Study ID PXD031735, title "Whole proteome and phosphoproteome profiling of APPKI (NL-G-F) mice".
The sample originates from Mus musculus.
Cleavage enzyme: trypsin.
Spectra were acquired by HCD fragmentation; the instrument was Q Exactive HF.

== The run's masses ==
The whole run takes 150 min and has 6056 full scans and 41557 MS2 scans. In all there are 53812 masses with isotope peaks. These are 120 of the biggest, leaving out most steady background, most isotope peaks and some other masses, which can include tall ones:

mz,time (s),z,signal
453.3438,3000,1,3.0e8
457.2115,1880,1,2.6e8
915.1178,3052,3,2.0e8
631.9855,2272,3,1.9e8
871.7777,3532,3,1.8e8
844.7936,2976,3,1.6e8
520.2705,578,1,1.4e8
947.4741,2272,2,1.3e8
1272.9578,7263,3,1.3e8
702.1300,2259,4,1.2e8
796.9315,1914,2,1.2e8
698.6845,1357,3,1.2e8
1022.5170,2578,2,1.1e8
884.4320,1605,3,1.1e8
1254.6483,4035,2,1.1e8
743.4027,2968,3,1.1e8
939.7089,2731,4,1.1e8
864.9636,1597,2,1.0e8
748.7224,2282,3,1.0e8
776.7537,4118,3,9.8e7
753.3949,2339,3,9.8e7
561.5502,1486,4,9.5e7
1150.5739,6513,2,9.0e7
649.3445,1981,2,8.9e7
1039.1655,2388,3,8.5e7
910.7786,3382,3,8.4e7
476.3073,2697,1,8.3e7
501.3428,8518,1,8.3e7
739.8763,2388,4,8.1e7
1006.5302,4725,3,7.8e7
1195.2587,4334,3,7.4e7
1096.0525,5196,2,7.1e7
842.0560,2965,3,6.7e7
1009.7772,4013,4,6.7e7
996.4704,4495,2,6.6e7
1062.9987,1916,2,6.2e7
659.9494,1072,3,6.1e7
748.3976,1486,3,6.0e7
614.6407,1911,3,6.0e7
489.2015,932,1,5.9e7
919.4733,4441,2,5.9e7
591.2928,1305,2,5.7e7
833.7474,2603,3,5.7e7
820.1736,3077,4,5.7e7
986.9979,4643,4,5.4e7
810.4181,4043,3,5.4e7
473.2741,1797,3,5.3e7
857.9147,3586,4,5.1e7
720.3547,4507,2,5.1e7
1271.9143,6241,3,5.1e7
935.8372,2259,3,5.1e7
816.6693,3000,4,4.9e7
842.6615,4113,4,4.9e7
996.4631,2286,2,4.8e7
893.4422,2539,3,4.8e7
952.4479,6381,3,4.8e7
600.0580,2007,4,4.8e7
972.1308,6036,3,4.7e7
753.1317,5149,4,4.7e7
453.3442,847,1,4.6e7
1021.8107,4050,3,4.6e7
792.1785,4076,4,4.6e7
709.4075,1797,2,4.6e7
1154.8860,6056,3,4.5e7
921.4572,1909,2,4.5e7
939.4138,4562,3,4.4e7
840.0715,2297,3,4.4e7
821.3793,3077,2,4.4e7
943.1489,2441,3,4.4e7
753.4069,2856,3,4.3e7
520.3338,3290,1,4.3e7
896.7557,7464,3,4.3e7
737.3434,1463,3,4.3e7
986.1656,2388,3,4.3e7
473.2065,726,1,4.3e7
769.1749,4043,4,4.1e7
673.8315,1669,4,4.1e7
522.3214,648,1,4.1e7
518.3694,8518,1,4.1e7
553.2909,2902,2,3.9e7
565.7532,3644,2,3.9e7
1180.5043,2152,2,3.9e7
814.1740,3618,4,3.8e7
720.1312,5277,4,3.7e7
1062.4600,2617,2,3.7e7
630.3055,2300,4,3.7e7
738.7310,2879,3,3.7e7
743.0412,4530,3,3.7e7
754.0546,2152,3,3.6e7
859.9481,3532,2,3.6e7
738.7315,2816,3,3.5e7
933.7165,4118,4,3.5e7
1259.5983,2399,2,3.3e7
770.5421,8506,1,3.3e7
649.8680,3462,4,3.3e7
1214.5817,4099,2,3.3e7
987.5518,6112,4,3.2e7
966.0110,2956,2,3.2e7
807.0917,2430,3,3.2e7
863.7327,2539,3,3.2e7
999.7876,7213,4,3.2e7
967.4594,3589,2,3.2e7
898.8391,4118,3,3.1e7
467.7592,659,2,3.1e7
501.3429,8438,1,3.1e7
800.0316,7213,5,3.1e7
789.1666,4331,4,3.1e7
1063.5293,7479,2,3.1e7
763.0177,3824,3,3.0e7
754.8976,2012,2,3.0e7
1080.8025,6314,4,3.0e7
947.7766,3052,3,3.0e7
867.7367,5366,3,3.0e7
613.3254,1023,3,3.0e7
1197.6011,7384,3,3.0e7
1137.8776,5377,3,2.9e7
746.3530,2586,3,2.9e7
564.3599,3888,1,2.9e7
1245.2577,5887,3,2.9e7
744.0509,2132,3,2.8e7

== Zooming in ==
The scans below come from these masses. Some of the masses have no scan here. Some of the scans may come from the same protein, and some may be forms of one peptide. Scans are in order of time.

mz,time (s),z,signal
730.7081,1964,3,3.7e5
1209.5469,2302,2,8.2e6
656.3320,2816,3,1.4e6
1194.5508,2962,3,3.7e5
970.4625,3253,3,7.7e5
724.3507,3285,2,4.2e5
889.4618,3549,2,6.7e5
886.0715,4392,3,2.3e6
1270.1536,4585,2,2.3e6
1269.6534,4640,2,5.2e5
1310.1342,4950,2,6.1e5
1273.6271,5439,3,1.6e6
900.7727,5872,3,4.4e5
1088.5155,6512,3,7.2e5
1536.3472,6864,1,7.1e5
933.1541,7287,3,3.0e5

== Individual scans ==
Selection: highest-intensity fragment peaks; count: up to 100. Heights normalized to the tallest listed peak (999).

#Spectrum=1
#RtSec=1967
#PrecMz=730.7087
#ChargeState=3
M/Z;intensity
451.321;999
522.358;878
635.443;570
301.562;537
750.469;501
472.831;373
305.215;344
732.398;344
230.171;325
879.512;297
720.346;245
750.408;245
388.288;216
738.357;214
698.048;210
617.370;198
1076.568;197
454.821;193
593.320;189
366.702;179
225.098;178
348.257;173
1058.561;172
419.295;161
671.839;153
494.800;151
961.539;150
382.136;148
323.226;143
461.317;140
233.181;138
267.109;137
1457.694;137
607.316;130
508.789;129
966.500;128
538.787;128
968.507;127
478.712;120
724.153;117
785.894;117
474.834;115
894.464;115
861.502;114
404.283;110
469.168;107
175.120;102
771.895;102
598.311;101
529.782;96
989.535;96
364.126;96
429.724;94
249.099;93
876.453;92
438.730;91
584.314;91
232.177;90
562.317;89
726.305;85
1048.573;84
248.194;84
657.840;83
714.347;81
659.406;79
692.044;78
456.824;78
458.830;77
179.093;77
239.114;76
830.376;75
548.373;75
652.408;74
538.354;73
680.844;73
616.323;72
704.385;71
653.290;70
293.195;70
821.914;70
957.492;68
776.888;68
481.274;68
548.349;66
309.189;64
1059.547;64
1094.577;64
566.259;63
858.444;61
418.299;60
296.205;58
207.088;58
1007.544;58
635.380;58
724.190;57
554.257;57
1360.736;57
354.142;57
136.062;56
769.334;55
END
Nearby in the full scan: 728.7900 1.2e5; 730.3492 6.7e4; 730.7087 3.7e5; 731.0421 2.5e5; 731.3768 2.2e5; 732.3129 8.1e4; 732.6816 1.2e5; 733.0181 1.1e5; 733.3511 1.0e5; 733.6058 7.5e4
Match: (tmtpro)-RSS(ph)DGSLSHEDLAK(tmtpro) 45% / (tmtpro)-RSSDGSLS(ph)HEDLAK(tmtpro) 45%
Marked peaks for the first candidate:
451.321  y1
522.358  y2
635.443  y3
750.469  y4
305.215  whole tag
732.398  b4-H3PO4
879.512  y5
698.048  precursor-H3PO4+++
617.370  b3-H3PO4
1076.568  b8-H3PO4
366.702  b4-H3PO4++
225.098  SH internal
671.839  b10-H3PO4++
382.136  HED internal
461.317  b1
267.109  HE internal
1457.694  b11-H3PO4
607.316  b9-H3PO4++
508.789  y6++
538.787  b8-H3PO4++
478.712  b6-H2O++
785.894  b12-H3PO4++
861.502  y5-H2O
469.168  SHED internal
989.535  b7-H3PO4
364.126  HED-H2O internal
249.099  HE-H2O internal
876.453  b6-H3PO4
438.730  b6-H3PO4++
239.114  HE-CO internal
830.376  b4
548.349  b2
309.189  b3-H3PO4++
207.088  SH-H2O internal
1360.736  y10
354.142  SHE internal
769.334  b11-H2O++

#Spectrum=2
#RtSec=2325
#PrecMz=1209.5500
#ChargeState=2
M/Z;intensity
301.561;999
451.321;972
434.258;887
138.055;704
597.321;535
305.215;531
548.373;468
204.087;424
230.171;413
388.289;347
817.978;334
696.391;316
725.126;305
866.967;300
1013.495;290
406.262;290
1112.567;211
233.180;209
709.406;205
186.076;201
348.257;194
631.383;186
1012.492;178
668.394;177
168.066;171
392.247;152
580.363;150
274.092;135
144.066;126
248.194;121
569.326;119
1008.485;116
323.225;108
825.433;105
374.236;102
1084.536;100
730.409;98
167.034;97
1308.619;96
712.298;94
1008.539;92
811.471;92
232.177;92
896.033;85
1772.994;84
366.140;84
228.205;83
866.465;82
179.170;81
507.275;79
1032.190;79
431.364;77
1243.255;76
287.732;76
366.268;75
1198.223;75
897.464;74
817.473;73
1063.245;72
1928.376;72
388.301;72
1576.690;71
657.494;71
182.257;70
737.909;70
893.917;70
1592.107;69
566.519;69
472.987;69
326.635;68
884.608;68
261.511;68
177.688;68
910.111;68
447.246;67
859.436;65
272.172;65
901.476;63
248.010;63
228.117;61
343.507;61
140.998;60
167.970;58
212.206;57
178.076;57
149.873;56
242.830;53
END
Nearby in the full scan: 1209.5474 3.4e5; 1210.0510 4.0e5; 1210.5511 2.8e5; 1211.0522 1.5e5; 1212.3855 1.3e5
Match: (tmtpro)-EYVSNDATQS(ph)DDEEK(tmtpro) 80% / (tmtpro)-EYVSNDAT(ph)QSDDEEK(tmtpro) 15%
Marked peaks for the first candidate:
451.321  y1
434.258  b1
597.321  b2
305.215  whole tag
696.391  b3
406.262  a1
709.406  y3
1012.492  b6
668.394  a3
580.363  y2
569.326  a2
1008.485  y6-H3PO4
1308.619  y9-H3PO4
897.464  b5

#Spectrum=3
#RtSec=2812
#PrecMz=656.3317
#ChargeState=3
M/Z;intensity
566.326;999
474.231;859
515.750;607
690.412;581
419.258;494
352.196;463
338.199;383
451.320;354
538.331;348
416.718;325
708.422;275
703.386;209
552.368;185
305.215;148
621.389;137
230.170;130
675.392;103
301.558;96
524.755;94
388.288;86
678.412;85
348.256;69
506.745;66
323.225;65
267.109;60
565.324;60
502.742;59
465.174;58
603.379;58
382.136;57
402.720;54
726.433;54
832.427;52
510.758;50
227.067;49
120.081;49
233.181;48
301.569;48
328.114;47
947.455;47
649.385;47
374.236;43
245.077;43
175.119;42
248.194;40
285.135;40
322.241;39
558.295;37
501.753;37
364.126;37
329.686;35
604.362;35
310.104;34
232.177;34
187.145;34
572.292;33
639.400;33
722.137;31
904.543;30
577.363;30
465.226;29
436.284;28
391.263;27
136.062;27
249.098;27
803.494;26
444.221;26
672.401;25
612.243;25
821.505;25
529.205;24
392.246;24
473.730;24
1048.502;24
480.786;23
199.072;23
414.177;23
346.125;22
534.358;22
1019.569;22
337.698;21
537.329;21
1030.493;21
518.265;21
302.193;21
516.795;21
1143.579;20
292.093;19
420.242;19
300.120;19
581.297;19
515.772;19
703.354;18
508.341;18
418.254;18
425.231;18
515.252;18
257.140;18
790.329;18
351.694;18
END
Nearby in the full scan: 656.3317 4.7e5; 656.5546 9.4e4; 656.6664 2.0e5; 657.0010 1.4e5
Match: (tmtpro)-NFHEDTLS(ph)STK(tmtpro) 70% / (tmtpro)-NFHEDTLSS(ph)TK(tmtpro) 15% / (tmtpro)-NFHEDT(ph)LSSTK(tmtpro) 10%
Marked peaks for the first candidate:
566.326  b2
474.231  b5++
515.750  b6-H2O++
419.258  b1
352.196  b3++
451.320  y1
538.331  a2
416.718  b4++
708.422  y4-H3PO4
703.386  b3
552.368  y2
305.215  whole tag
621.389  y3-H2O
675.392  a3
524.755  b6++
267.109  HE internal
382.136  HED internal
832.427  b4
227.067  ED-H2O internal
120.081  immonium F
328.114  EDT-H2O internal
947.455  b5
245.077  ED internal
285.135  FH internal
364.126  HED-H2O internal
572.292  b7-H2O++
639.400  y3
465.226  b5-H2O++
391.263  a1
249.098  HE-H2O internal
821.505  y5-H3PO4
529.205  FHED internal
1048.502  b6
414.177  FHE internal
346.125  EDT internal
534.358  y2-H2O
1030.493  b6-H2O
1143.579  b7-H2O
581.297  b7++
257.140  FH-CO internal

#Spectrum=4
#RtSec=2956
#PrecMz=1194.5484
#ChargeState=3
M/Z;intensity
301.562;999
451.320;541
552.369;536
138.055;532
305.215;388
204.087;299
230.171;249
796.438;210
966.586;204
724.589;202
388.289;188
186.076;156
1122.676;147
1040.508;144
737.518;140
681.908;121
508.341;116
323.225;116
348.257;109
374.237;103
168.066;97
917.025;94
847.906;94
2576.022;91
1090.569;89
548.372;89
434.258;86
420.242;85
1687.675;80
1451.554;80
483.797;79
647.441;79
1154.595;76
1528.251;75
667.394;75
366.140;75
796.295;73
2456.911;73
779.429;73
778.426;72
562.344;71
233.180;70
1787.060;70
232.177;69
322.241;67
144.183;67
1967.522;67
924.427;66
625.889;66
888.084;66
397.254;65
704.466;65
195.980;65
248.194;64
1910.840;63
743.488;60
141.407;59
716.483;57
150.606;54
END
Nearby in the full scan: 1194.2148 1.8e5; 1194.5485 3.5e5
Match: unidentified

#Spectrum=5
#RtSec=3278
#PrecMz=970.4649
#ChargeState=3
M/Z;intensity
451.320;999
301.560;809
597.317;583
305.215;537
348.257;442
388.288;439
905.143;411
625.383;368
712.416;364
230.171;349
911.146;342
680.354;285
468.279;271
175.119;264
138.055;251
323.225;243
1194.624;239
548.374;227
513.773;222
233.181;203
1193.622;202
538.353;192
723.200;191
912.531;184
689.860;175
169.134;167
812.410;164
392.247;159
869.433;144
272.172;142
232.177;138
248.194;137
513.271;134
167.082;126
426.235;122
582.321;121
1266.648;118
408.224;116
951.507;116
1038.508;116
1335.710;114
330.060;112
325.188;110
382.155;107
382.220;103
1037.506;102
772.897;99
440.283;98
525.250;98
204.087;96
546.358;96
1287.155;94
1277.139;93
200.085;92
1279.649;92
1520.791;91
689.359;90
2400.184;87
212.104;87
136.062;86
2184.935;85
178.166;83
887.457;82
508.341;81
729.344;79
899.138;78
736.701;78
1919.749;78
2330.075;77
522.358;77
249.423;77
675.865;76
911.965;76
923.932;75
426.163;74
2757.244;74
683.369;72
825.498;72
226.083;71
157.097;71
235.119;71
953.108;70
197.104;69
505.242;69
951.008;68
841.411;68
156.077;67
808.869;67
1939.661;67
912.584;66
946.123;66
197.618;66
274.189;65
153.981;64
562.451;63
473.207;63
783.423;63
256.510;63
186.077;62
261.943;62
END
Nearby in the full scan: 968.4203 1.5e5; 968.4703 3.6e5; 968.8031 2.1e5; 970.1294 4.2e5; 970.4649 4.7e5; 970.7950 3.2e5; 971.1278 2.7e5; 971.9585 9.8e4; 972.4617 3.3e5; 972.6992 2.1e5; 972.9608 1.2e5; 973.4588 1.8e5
Match: (tmtpro)-YNTEGRVS(ph)PS(ph)PSQESLSSSK(tmtpro) isolated at M+1 70% / (tmtpro)-YNTEGRVS(ph)PSPS(ph)QESLSSSK(tmtpro) isolated at M+1 25%
Marked peaks for the first candidate:
451.320  y1
597.317  b8-H3PO4++
305.215  whole tag
625.383  y3
712.416  y4
468.279  b1
1194.624  b8-H3PO4 isotope
513.773  b6++ isotope
1193.622  b8-H3PO4
538.353  y2
912.531  y6
812.410  b4
869.433  b5
513.271  b6++
582.321  b2
1335.710  y10-H2O
440.283  a1
729.344  b10-H3PO4++
683.369  b3
825.498  y5

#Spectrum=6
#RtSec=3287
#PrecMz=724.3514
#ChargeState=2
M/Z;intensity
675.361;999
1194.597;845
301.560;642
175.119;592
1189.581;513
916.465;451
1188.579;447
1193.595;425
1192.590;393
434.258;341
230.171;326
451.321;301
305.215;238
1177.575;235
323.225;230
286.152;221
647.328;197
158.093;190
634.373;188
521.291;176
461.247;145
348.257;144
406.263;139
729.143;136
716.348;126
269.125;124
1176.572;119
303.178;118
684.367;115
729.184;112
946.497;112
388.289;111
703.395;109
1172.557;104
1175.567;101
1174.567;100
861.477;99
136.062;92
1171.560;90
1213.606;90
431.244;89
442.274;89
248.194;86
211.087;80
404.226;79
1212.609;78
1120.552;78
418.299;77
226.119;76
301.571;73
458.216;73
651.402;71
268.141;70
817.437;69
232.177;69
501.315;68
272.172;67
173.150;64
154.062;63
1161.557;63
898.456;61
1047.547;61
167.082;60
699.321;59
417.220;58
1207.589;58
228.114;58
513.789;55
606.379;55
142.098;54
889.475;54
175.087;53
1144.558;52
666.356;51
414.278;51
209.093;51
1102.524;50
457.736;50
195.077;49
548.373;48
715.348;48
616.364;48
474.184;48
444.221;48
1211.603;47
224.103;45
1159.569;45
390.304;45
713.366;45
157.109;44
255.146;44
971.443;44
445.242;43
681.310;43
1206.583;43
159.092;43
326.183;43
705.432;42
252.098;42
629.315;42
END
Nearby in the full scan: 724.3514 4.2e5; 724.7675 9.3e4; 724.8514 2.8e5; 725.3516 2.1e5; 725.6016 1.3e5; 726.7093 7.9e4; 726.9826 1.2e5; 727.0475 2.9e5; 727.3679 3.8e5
Match: (tmtpro)-ESLS(ph)WGTQR 99%
Marked peaks:
675.361  precursor-H3PO4++
175.119  y1
916.465  y8-H3PO4
434.258  b1
305.215  whole tag
286.152  y2-NH3
647.328  y5
158.093  y1-NH3
634.373  b3
521.291  b2
461.247  y4
406.263  a1
716.348  y6-H3PO4
303.178  y2
946.497  b6-H3PO4
703.395  b4-H3PO4
404.226  y3
1047.547  b7-H3PO4
606.379  a3
889.475  b5-H3PO4
715.348  precursor-H2O++
616.364  b3-H2O
444.221  y4-NH3
157.109  y1-H2O
159.092  immonium W
629.315  y5-H2O

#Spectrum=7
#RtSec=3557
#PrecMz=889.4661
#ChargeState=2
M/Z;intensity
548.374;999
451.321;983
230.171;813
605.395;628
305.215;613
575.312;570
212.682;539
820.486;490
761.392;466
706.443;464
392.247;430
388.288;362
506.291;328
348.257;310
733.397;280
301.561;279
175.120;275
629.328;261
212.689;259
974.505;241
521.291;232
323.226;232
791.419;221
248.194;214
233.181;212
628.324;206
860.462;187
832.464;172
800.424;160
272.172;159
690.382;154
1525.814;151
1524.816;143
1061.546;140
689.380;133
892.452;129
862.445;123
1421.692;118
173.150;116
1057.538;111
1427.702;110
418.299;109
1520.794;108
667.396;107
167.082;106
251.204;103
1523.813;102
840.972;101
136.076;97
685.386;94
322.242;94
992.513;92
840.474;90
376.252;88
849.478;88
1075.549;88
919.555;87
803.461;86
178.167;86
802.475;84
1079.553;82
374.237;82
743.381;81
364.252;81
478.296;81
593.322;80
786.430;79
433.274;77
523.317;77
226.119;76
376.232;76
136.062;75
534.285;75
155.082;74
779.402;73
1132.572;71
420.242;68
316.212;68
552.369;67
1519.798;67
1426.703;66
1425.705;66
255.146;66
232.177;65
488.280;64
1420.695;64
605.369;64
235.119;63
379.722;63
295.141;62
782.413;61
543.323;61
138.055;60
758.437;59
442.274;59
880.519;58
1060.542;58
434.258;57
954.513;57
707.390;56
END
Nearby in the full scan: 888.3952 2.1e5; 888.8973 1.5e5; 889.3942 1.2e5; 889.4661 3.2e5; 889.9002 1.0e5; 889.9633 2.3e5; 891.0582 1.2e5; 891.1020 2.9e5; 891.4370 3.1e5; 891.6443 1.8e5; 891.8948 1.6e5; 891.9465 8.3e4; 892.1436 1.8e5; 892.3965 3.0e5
Match: (tmtpro)-SNS(ph)WVNTGPK(tmtpro) 99%
Marked peaks:
548.374  y2
451.321  y1
605.395  y3
305.215  whole tag
575.312  b3-H3PO4
820.486  y5
761.392  b4-H3PO4
706.443  y4
392.247  b1
506.291  b2
974.505  b6-H3PO4
860.462  b5-H3PO4
840.972  precursor-H3PO4++ isotope
840.474  precursor-H3PO4++
1075.549  b7-H3PO4
919.555  y6
803.461  y5-NH3
802.475  y5-H2O
364.252  a1
478.296  a2
1132.572  b8-H3PO4
488.280  b2-H2O

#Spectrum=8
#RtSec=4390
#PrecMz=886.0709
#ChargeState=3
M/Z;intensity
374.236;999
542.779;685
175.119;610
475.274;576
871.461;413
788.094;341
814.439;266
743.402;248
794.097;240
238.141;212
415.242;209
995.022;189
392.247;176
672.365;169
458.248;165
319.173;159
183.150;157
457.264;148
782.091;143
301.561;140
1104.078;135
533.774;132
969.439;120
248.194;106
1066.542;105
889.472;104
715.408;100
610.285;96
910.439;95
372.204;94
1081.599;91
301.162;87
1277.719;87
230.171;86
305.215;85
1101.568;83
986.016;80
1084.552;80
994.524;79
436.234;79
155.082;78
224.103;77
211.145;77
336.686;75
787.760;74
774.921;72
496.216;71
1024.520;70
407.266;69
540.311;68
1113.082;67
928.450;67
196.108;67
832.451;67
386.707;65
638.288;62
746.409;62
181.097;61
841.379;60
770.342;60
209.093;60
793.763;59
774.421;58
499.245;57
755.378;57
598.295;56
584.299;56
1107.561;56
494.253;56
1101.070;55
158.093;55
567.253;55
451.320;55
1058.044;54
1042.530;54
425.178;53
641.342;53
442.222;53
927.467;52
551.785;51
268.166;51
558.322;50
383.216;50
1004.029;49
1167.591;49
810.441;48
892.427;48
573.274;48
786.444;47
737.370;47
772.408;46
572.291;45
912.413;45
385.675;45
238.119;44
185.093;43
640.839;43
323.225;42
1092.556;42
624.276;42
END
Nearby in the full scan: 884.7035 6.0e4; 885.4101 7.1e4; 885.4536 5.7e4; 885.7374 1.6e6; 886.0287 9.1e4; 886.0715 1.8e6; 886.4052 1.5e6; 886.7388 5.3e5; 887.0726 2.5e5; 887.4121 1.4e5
Match: no reliable match

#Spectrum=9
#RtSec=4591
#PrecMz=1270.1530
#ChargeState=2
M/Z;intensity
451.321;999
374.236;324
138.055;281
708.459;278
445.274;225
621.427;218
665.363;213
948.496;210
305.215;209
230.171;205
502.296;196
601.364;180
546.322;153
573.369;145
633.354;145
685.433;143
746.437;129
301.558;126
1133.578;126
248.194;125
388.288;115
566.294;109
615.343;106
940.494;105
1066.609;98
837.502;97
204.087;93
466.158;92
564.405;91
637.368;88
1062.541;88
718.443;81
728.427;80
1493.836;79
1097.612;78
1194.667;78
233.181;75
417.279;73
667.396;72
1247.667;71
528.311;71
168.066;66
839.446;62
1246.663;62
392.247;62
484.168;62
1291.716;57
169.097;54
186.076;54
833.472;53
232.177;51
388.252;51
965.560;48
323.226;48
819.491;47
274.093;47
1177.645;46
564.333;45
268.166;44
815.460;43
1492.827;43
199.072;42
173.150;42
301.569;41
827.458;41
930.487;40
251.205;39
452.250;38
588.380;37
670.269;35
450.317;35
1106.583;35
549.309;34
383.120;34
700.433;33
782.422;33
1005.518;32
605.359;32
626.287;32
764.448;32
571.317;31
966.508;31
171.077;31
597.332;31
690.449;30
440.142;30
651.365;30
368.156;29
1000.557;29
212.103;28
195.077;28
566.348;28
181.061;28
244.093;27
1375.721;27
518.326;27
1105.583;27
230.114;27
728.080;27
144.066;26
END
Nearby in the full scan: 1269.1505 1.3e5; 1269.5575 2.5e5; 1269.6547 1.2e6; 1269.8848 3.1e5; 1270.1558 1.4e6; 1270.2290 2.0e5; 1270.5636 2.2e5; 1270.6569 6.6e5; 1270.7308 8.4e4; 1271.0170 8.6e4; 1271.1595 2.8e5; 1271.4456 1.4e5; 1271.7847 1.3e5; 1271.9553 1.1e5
Match: (tmtpro)-SATSLS(ph)N(deam)GGAIQTQESGIK(tmtpro) isolated at M+1 90%
Marked peaks:
451.321  y1
708.459  y4
445.274  b2-H2O
621.427  y3
948.496  b7-H3PO4
305.215  whole tag
546.322  b3-H2O
633.354  b4-H2O
746.437  b5-H2O
1133.578  b10-H3PO4
1066.609  y7
837.502  y5
564.405  y2
1062.541  b9-H3PO4
1493.836  y12 isotope
1194.667  y8
1247.667  b11-H3PO4 isotope
1246.663  b11-H3PO4
392.247  b1
833.472  b6-H3PO4
965.560  y6
819.491  y5-H2O
1177.645  y8-NH3
564.333  b3
1492.827  y12
1005.518  b8-H3PO4
764.448  b5
690.449  y4-H2O
651.365  b4

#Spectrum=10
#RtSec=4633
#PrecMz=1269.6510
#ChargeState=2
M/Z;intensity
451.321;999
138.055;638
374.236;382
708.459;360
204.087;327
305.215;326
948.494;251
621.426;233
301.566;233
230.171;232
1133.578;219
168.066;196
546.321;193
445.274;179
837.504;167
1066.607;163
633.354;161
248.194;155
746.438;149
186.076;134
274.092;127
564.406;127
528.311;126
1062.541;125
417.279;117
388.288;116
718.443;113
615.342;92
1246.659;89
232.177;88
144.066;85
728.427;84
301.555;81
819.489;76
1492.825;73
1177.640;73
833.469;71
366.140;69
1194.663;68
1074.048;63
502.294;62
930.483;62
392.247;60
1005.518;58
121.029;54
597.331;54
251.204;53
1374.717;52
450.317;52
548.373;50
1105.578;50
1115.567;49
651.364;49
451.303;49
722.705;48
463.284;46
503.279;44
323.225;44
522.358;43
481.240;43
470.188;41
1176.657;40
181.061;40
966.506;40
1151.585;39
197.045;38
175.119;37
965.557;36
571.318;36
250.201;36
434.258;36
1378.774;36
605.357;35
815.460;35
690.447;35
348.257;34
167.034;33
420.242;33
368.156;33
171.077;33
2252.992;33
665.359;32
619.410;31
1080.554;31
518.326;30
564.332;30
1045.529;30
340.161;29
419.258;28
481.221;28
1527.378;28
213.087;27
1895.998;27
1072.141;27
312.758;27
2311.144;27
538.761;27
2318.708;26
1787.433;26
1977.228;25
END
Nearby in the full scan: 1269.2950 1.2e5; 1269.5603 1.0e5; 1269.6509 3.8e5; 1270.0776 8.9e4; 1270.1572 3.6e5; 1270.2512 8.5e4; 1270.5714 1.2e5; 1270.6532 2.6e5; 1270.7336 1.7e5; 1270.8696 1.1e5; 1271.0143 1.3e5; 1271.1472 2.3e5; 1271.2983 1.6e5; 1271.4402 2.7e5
Match: (tmtpro)-SATSLS(ph)N(deam)GGAIQTQESGIK(tmtpro) 90%
Marked peaks:
451.321  y1
708.459  y4
305.215  whole tag
948.494  b7-H3PO4
621.426  y3
1133.578  b10-H3PO4
546.321  b3-H2O
445.274  b2-H2O
837.504  y5
1066.607  y7
633.354  b4-H2O
746.438  b5-H2O
564.406  y2
1062.541  b9-H3PO4
1246.659  b11-H3PO4
819.489  y5-H2O
1492.825  y12
1177.640  y8-NH3
833.469  b6-H3PO4
1194.663  y8
392.247  b1
1005.518  b8-H3PO4
1374.717  b12-H3PO4
651.364  b4
463.284  b2
1176.657  y8-H2O
965.557  y6
690.447  y4-H2O
564.332  b3

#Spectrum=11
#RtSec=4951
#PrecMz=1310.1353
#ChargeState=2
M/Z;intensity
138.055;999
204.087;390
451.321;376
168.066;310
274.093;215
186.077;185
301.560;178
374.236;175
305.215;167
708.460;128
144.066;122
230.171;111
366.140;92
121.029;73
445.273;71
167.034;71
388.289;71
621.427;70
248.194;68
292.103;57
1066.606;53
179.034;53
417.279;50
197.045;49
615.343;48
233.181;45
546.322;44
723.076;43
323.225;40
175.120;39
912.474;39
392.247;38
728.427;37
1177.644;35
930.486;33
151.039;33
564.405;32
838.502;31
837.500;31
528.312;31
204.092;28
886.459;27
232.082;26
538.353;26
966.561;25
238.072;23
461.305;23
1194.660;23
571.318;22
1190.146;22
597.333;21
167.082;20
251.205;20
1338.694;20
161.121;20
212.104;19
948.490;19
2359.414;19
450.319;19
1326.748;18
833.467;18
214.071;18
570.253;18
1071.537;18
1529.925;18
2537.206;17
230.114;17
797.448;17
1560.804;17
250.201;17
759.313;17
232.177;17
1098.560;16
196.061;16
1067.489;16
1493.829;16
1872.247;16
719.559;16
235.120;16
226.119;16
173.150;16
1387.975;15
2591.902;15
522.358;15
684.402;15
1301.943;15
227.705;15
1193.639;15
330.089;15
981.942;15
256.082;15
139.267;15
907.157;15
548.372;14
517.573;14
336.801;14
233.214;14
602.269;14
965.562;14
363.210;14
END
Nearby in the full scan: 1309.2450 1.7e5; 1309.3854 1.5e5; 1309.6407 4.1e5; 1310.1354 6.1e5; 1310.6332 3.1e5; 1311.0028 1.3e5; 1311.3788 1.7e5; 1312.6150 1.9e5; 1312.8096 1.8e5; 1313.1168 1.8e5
Match: (tmtpro)-SAT(ph)S(ph)LSN(deam)GGAIQTQESGIK(tmtpro) isolated at M+1 65% / (tmtpro)-S(ph)ATS(ph)LSNGGAIQTQESGIK(tmtpro) isolated at M+2 10% / (tmtpro)-S(ph)ATSLS(ph)NGGAIQTQESGIK(tmtpro) isolated at M+2 5%
Marked peaks for the first candidate:
451.321  y1
305.215  whole tag
708.460  y4
445.273  b2-H2O
621.427  y3
1066.606  y7
546.322  b3-H3PO4
392.247  b1
1177.644  y8-NH3
564.405  y2
838.502  y5 isotope
837.500  y5
966.561  y6 isotope
1194.660  y8
965.562  y6

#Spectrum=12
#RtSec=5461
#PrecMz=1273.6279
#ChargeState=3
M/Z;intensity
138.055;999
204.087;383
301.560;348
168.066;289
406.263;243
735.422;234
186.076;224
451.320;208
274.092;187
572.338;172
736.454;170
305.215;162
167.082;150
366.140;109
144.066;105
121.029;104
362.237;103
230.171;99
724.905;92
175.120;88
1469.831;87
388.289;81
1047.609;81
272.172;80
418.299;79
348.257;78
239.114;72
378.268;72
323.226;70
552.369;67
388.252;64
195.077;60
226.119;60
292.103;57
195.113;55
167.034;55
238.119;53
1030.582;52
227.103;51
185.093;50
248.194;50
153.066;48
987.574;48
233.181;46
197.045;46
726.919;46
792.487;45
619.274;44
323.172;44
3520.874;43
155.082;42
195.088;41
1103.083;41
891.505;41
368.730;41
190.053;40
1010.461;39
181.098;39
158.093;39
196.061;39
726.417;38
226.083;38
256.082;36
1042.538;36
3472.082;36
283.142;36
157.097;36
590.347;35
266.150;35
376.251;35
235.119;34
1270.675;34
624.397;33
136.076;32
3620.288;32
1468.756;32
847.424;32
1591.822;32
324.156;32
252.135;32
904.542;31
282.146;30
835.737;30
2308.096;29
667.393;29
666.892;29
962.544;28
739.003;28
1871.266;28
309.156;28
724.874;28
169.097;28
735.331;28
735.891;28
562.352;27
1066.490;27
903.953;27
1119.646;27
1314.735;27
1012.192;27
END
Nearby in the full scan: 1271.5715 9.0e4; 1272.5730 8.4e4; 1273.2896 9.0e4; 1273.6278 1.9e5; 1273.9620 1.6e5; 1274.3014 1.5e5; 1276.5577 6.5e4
Match: none found

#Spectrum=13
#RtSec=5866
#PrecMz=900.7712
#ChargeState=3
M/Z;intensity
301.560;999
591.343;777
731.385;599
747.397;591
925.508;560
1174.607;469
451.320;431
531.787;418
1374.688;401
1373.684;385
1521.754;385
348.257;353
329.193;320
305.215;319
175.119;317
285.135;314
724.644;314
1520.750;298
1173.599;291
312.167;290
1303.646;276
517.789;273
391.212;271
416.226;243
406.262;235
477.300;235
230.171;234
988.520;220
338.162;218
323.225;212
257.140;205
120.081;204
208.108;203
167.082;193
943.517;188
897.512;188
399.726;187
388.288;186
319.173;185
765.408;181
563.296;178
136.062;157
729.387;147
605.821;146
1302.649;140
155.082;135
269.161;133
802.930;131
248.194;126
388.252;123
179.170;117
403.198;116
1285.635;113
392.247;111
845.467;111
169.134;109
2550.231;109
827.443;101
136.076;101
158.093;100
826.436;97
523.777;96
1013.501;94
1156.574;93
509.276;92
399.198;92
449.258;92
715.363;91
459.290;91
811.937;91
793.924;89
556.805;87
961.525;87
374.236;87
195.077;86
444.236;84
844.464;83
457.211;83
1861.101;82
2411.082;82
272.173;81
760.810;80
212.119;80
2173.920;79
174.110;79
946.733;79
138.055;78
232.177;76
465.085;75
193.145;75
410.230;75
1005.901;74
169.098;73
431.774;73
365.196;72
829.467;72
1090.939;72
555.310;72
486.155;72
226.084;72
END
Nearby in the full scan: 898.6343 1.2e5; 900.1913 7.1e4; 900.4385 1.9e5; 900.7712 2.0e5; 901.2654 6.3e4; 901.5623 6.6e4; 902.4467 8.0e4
Match: (tmtpro)-TANSS(ph)PVHFAEGQSGLPAFSPGR isolated at M+2 65% / (tmtpro)-TANS(ph)SPVHFAEGQSGLPAFSPGR isolated at M+2 35%
Marked peaks for the first candidate:
591.343  b3
731.385  y7
747.397  b5-H3PO4
1174.607  y12 isotope
1374.688  y14 isotope
1373.684  y14
1521.754  y15 isotope
329.193  y3
305.215  whole tag
175.119  y1
1520.750  y15
1173.599  y12
312.167  y3-NH3
1303.646  y13 isotope
416.226  y4
406.262  b1
477.300  b2
988.520  y10
120.081  immonium F
943.517  b7-H3PO4
563.296  y5
1302.649  y13
403.198  PAFS internal
845.467  y8 isotope
827.443  y8-NH3
158.093  y1-NH3
1156.574  y12-NH3
399.198  y4-NH3
459.290  b2-H2O
844.464  y8

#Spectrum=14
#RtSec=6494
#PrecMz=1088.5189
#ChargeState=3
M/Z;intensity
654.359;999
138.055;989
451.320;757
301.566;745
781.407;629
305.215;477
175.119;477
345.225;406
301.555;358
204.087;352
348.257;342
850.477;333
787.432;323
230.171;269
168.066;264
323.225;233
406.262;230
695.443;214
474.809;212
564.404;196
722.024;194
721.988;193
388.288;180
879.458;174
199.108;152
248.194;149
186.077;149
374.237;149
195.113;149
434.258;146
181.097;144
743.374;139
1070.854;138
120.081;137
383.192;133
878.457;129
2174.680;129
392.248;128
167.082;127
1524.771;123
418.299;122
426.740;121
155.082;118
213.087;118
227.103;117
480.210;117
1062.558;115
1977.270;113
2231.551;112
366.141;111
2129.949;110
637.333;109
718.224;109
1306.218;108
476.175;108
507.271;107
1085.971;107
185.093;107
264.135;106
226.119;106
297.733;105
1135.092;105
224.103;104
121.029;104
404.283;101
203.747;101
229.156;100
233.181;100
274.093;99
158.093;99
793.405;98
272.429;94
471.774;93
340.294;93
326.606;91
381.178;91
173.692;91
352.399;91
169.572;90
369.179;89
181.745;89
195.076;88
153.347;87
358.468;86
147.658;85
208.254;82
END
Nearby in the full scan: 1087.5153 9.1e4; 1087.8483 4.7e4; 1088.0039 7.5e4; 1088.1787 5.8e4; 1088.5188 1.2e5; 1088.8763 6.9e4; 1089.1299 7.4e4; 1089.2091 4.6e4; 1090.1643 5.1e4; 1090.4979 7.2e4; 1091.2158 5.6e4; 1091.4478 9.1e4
Match: unassigned

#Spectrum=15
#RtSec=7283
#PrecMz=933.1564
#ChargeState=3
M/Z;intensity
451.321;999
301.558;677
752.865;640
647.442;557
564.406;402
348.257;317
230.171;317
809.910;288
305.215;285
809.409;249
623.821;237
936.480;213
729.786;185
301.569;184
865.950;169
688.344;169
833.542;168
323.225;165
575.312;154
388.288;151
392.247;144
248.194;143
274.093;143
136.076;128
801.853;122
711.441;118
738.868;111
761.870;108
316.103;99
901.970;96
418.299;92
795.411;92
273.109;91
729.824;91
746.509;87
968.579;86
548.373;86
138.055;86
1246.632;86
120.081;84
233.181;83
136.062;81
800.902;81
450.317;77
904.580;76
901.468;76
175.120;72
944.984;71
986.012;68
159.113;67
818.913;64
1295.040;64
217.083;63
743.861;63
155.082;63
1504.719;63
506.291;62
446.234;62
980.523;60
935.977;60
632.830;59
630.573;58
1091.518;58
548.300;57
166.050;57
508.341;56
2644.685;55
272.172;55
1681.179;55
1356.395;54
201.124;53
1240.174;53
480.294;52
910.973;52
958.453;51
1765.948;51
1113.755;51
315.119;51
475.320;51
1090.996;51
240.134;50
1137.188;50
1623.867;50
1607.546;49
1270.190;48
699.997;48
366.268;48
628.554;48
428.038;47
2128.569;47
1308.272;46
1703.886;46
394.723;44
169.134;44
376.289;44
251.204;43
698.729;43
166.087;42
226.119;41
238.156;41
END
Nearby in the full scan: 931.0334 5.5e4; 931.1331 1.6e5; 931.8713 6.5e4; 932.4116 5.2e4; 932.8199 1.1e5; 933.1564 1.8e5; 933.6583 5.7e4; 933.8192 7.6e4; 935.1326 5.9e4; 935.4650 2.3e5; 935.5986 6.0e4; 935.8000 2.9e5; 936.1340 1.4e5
Match: (tmtpro)-SNS(ph)GRELTDEEILASVM(ox)IK(tmtpro) isolated at M+1 85%
Marked peaks:
451.321  y1
752.865  b11-H3PO4++
647.442  y3-CH4SO
564.406  y2
809.910  b12-H3PO4++ isotope
305.215  whole tag
809.409  b12-H3PO4++
623.821  b9-H3PO4++
865.950  b13-H3PO4++
688.344  b10-H3PO4++
833.542  y5-CH4SO
575.312  b3-H3PO4
392.247  b1
801.853  b11++
711.441  y3
901.970  b14-H3PO4++ isotope
746.509  y4-CH4SO
968.579  y6
1246.632  b9-H3PO4
904.580  y6-CH4SO
901.468  b14-H3PO4++
944.984  b15-H3PO4++
1504.719  b11-H3PO4
506.291  b2
394.723  b5-H3PO4++

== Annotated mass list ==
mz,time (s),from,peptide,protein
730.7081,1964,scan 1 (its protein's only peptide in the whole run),(tmtpro)-RSS(ph)DGSLSHEDLAK(tmtpro) (site uncertain),Ppfia1 (rests on one peptide)
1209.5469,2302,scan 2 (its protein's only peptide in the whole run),(tmtpro)-EYVSNDATQS(ph)DDEEK(tmtpro) (site uncertain),Wdr44 (rests on one peptide)
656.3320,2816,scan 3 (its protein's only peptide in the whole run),(tmtpro)-NFHEDTLS(ph)STK(tmtpro) (site uncertain),Adra1b (rests on one peptide)
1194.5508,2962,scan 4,not assigned,-
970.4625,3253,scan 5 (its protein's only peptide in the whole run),(tmtpro)-YNTEGRVS(ph)PS(ph)PSQESLSSSK(tmtpro) isolated at M+1 (site uncertain),Wdr44 (rests on one peptide)
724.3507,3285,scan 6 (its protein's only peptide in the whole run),(tmtpro)-ESLS(ph)WGTQR,Cacna1b (rests on one peptide)
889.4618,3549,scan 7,(tmtpro)-SNS(ph)WVNTGPK(tmtpro),Dock7
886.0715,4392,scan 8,not assigned,-
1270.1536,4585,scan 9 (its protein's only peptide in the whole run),(tmtpro)-SATSLS(ph)N(deam)GGAIQTQESGIK(tmtpro) isolated at M+1,Cacna1b (rests on one peptide)
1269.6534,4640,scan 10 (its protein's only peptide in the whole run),(tmtpro)-SATSLS(ph)N(deam)GGAIQTQESGIK(tmtpro),Cacna1b (rests on one peptide)
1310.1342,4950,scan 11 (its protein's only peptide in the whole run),(tmtpro)-SAT(ph)S(ph)LSN(deam)GGAIQTQESGIK(tmtpro) isolated at M+1 (modification uncertain),Cacna1b (rests on one peptide)
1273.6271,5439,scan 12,not assigned,-
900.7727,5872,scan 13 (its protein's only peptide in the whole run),(tmtpro)-TANSS(ph)PVHFAEGQSGLPAFSPGR isolated at M+2 (site uncertain),Cacna1b (rests on one peptide)
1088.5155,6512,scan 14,not assigned,-
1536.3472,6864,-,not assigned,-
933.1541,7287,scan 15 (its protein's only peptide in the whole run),(tmtpro)-SNS(ph)GRELTDEEILASVM(ox)IK(tmtpro) isolated at M+1,Wdr44 (rests on one peptide)

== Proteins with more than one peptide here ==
- Scans 2, 5 and 15: 3 peptides of WD repeat-containing protein 44 (Wdr44, Q6NVE8). These scans cover residues 344-362, 396-410 and 556-575 of its 915 residues.
- Scans 6, 9, 10, 11 and 13: 3 peptides of Voltage-dependent N-type calcium channel subunit alpha-1B (Cacna1b, O55017). These scans cover residues 1907-1934 and 2193-2215 of its 2327 residues.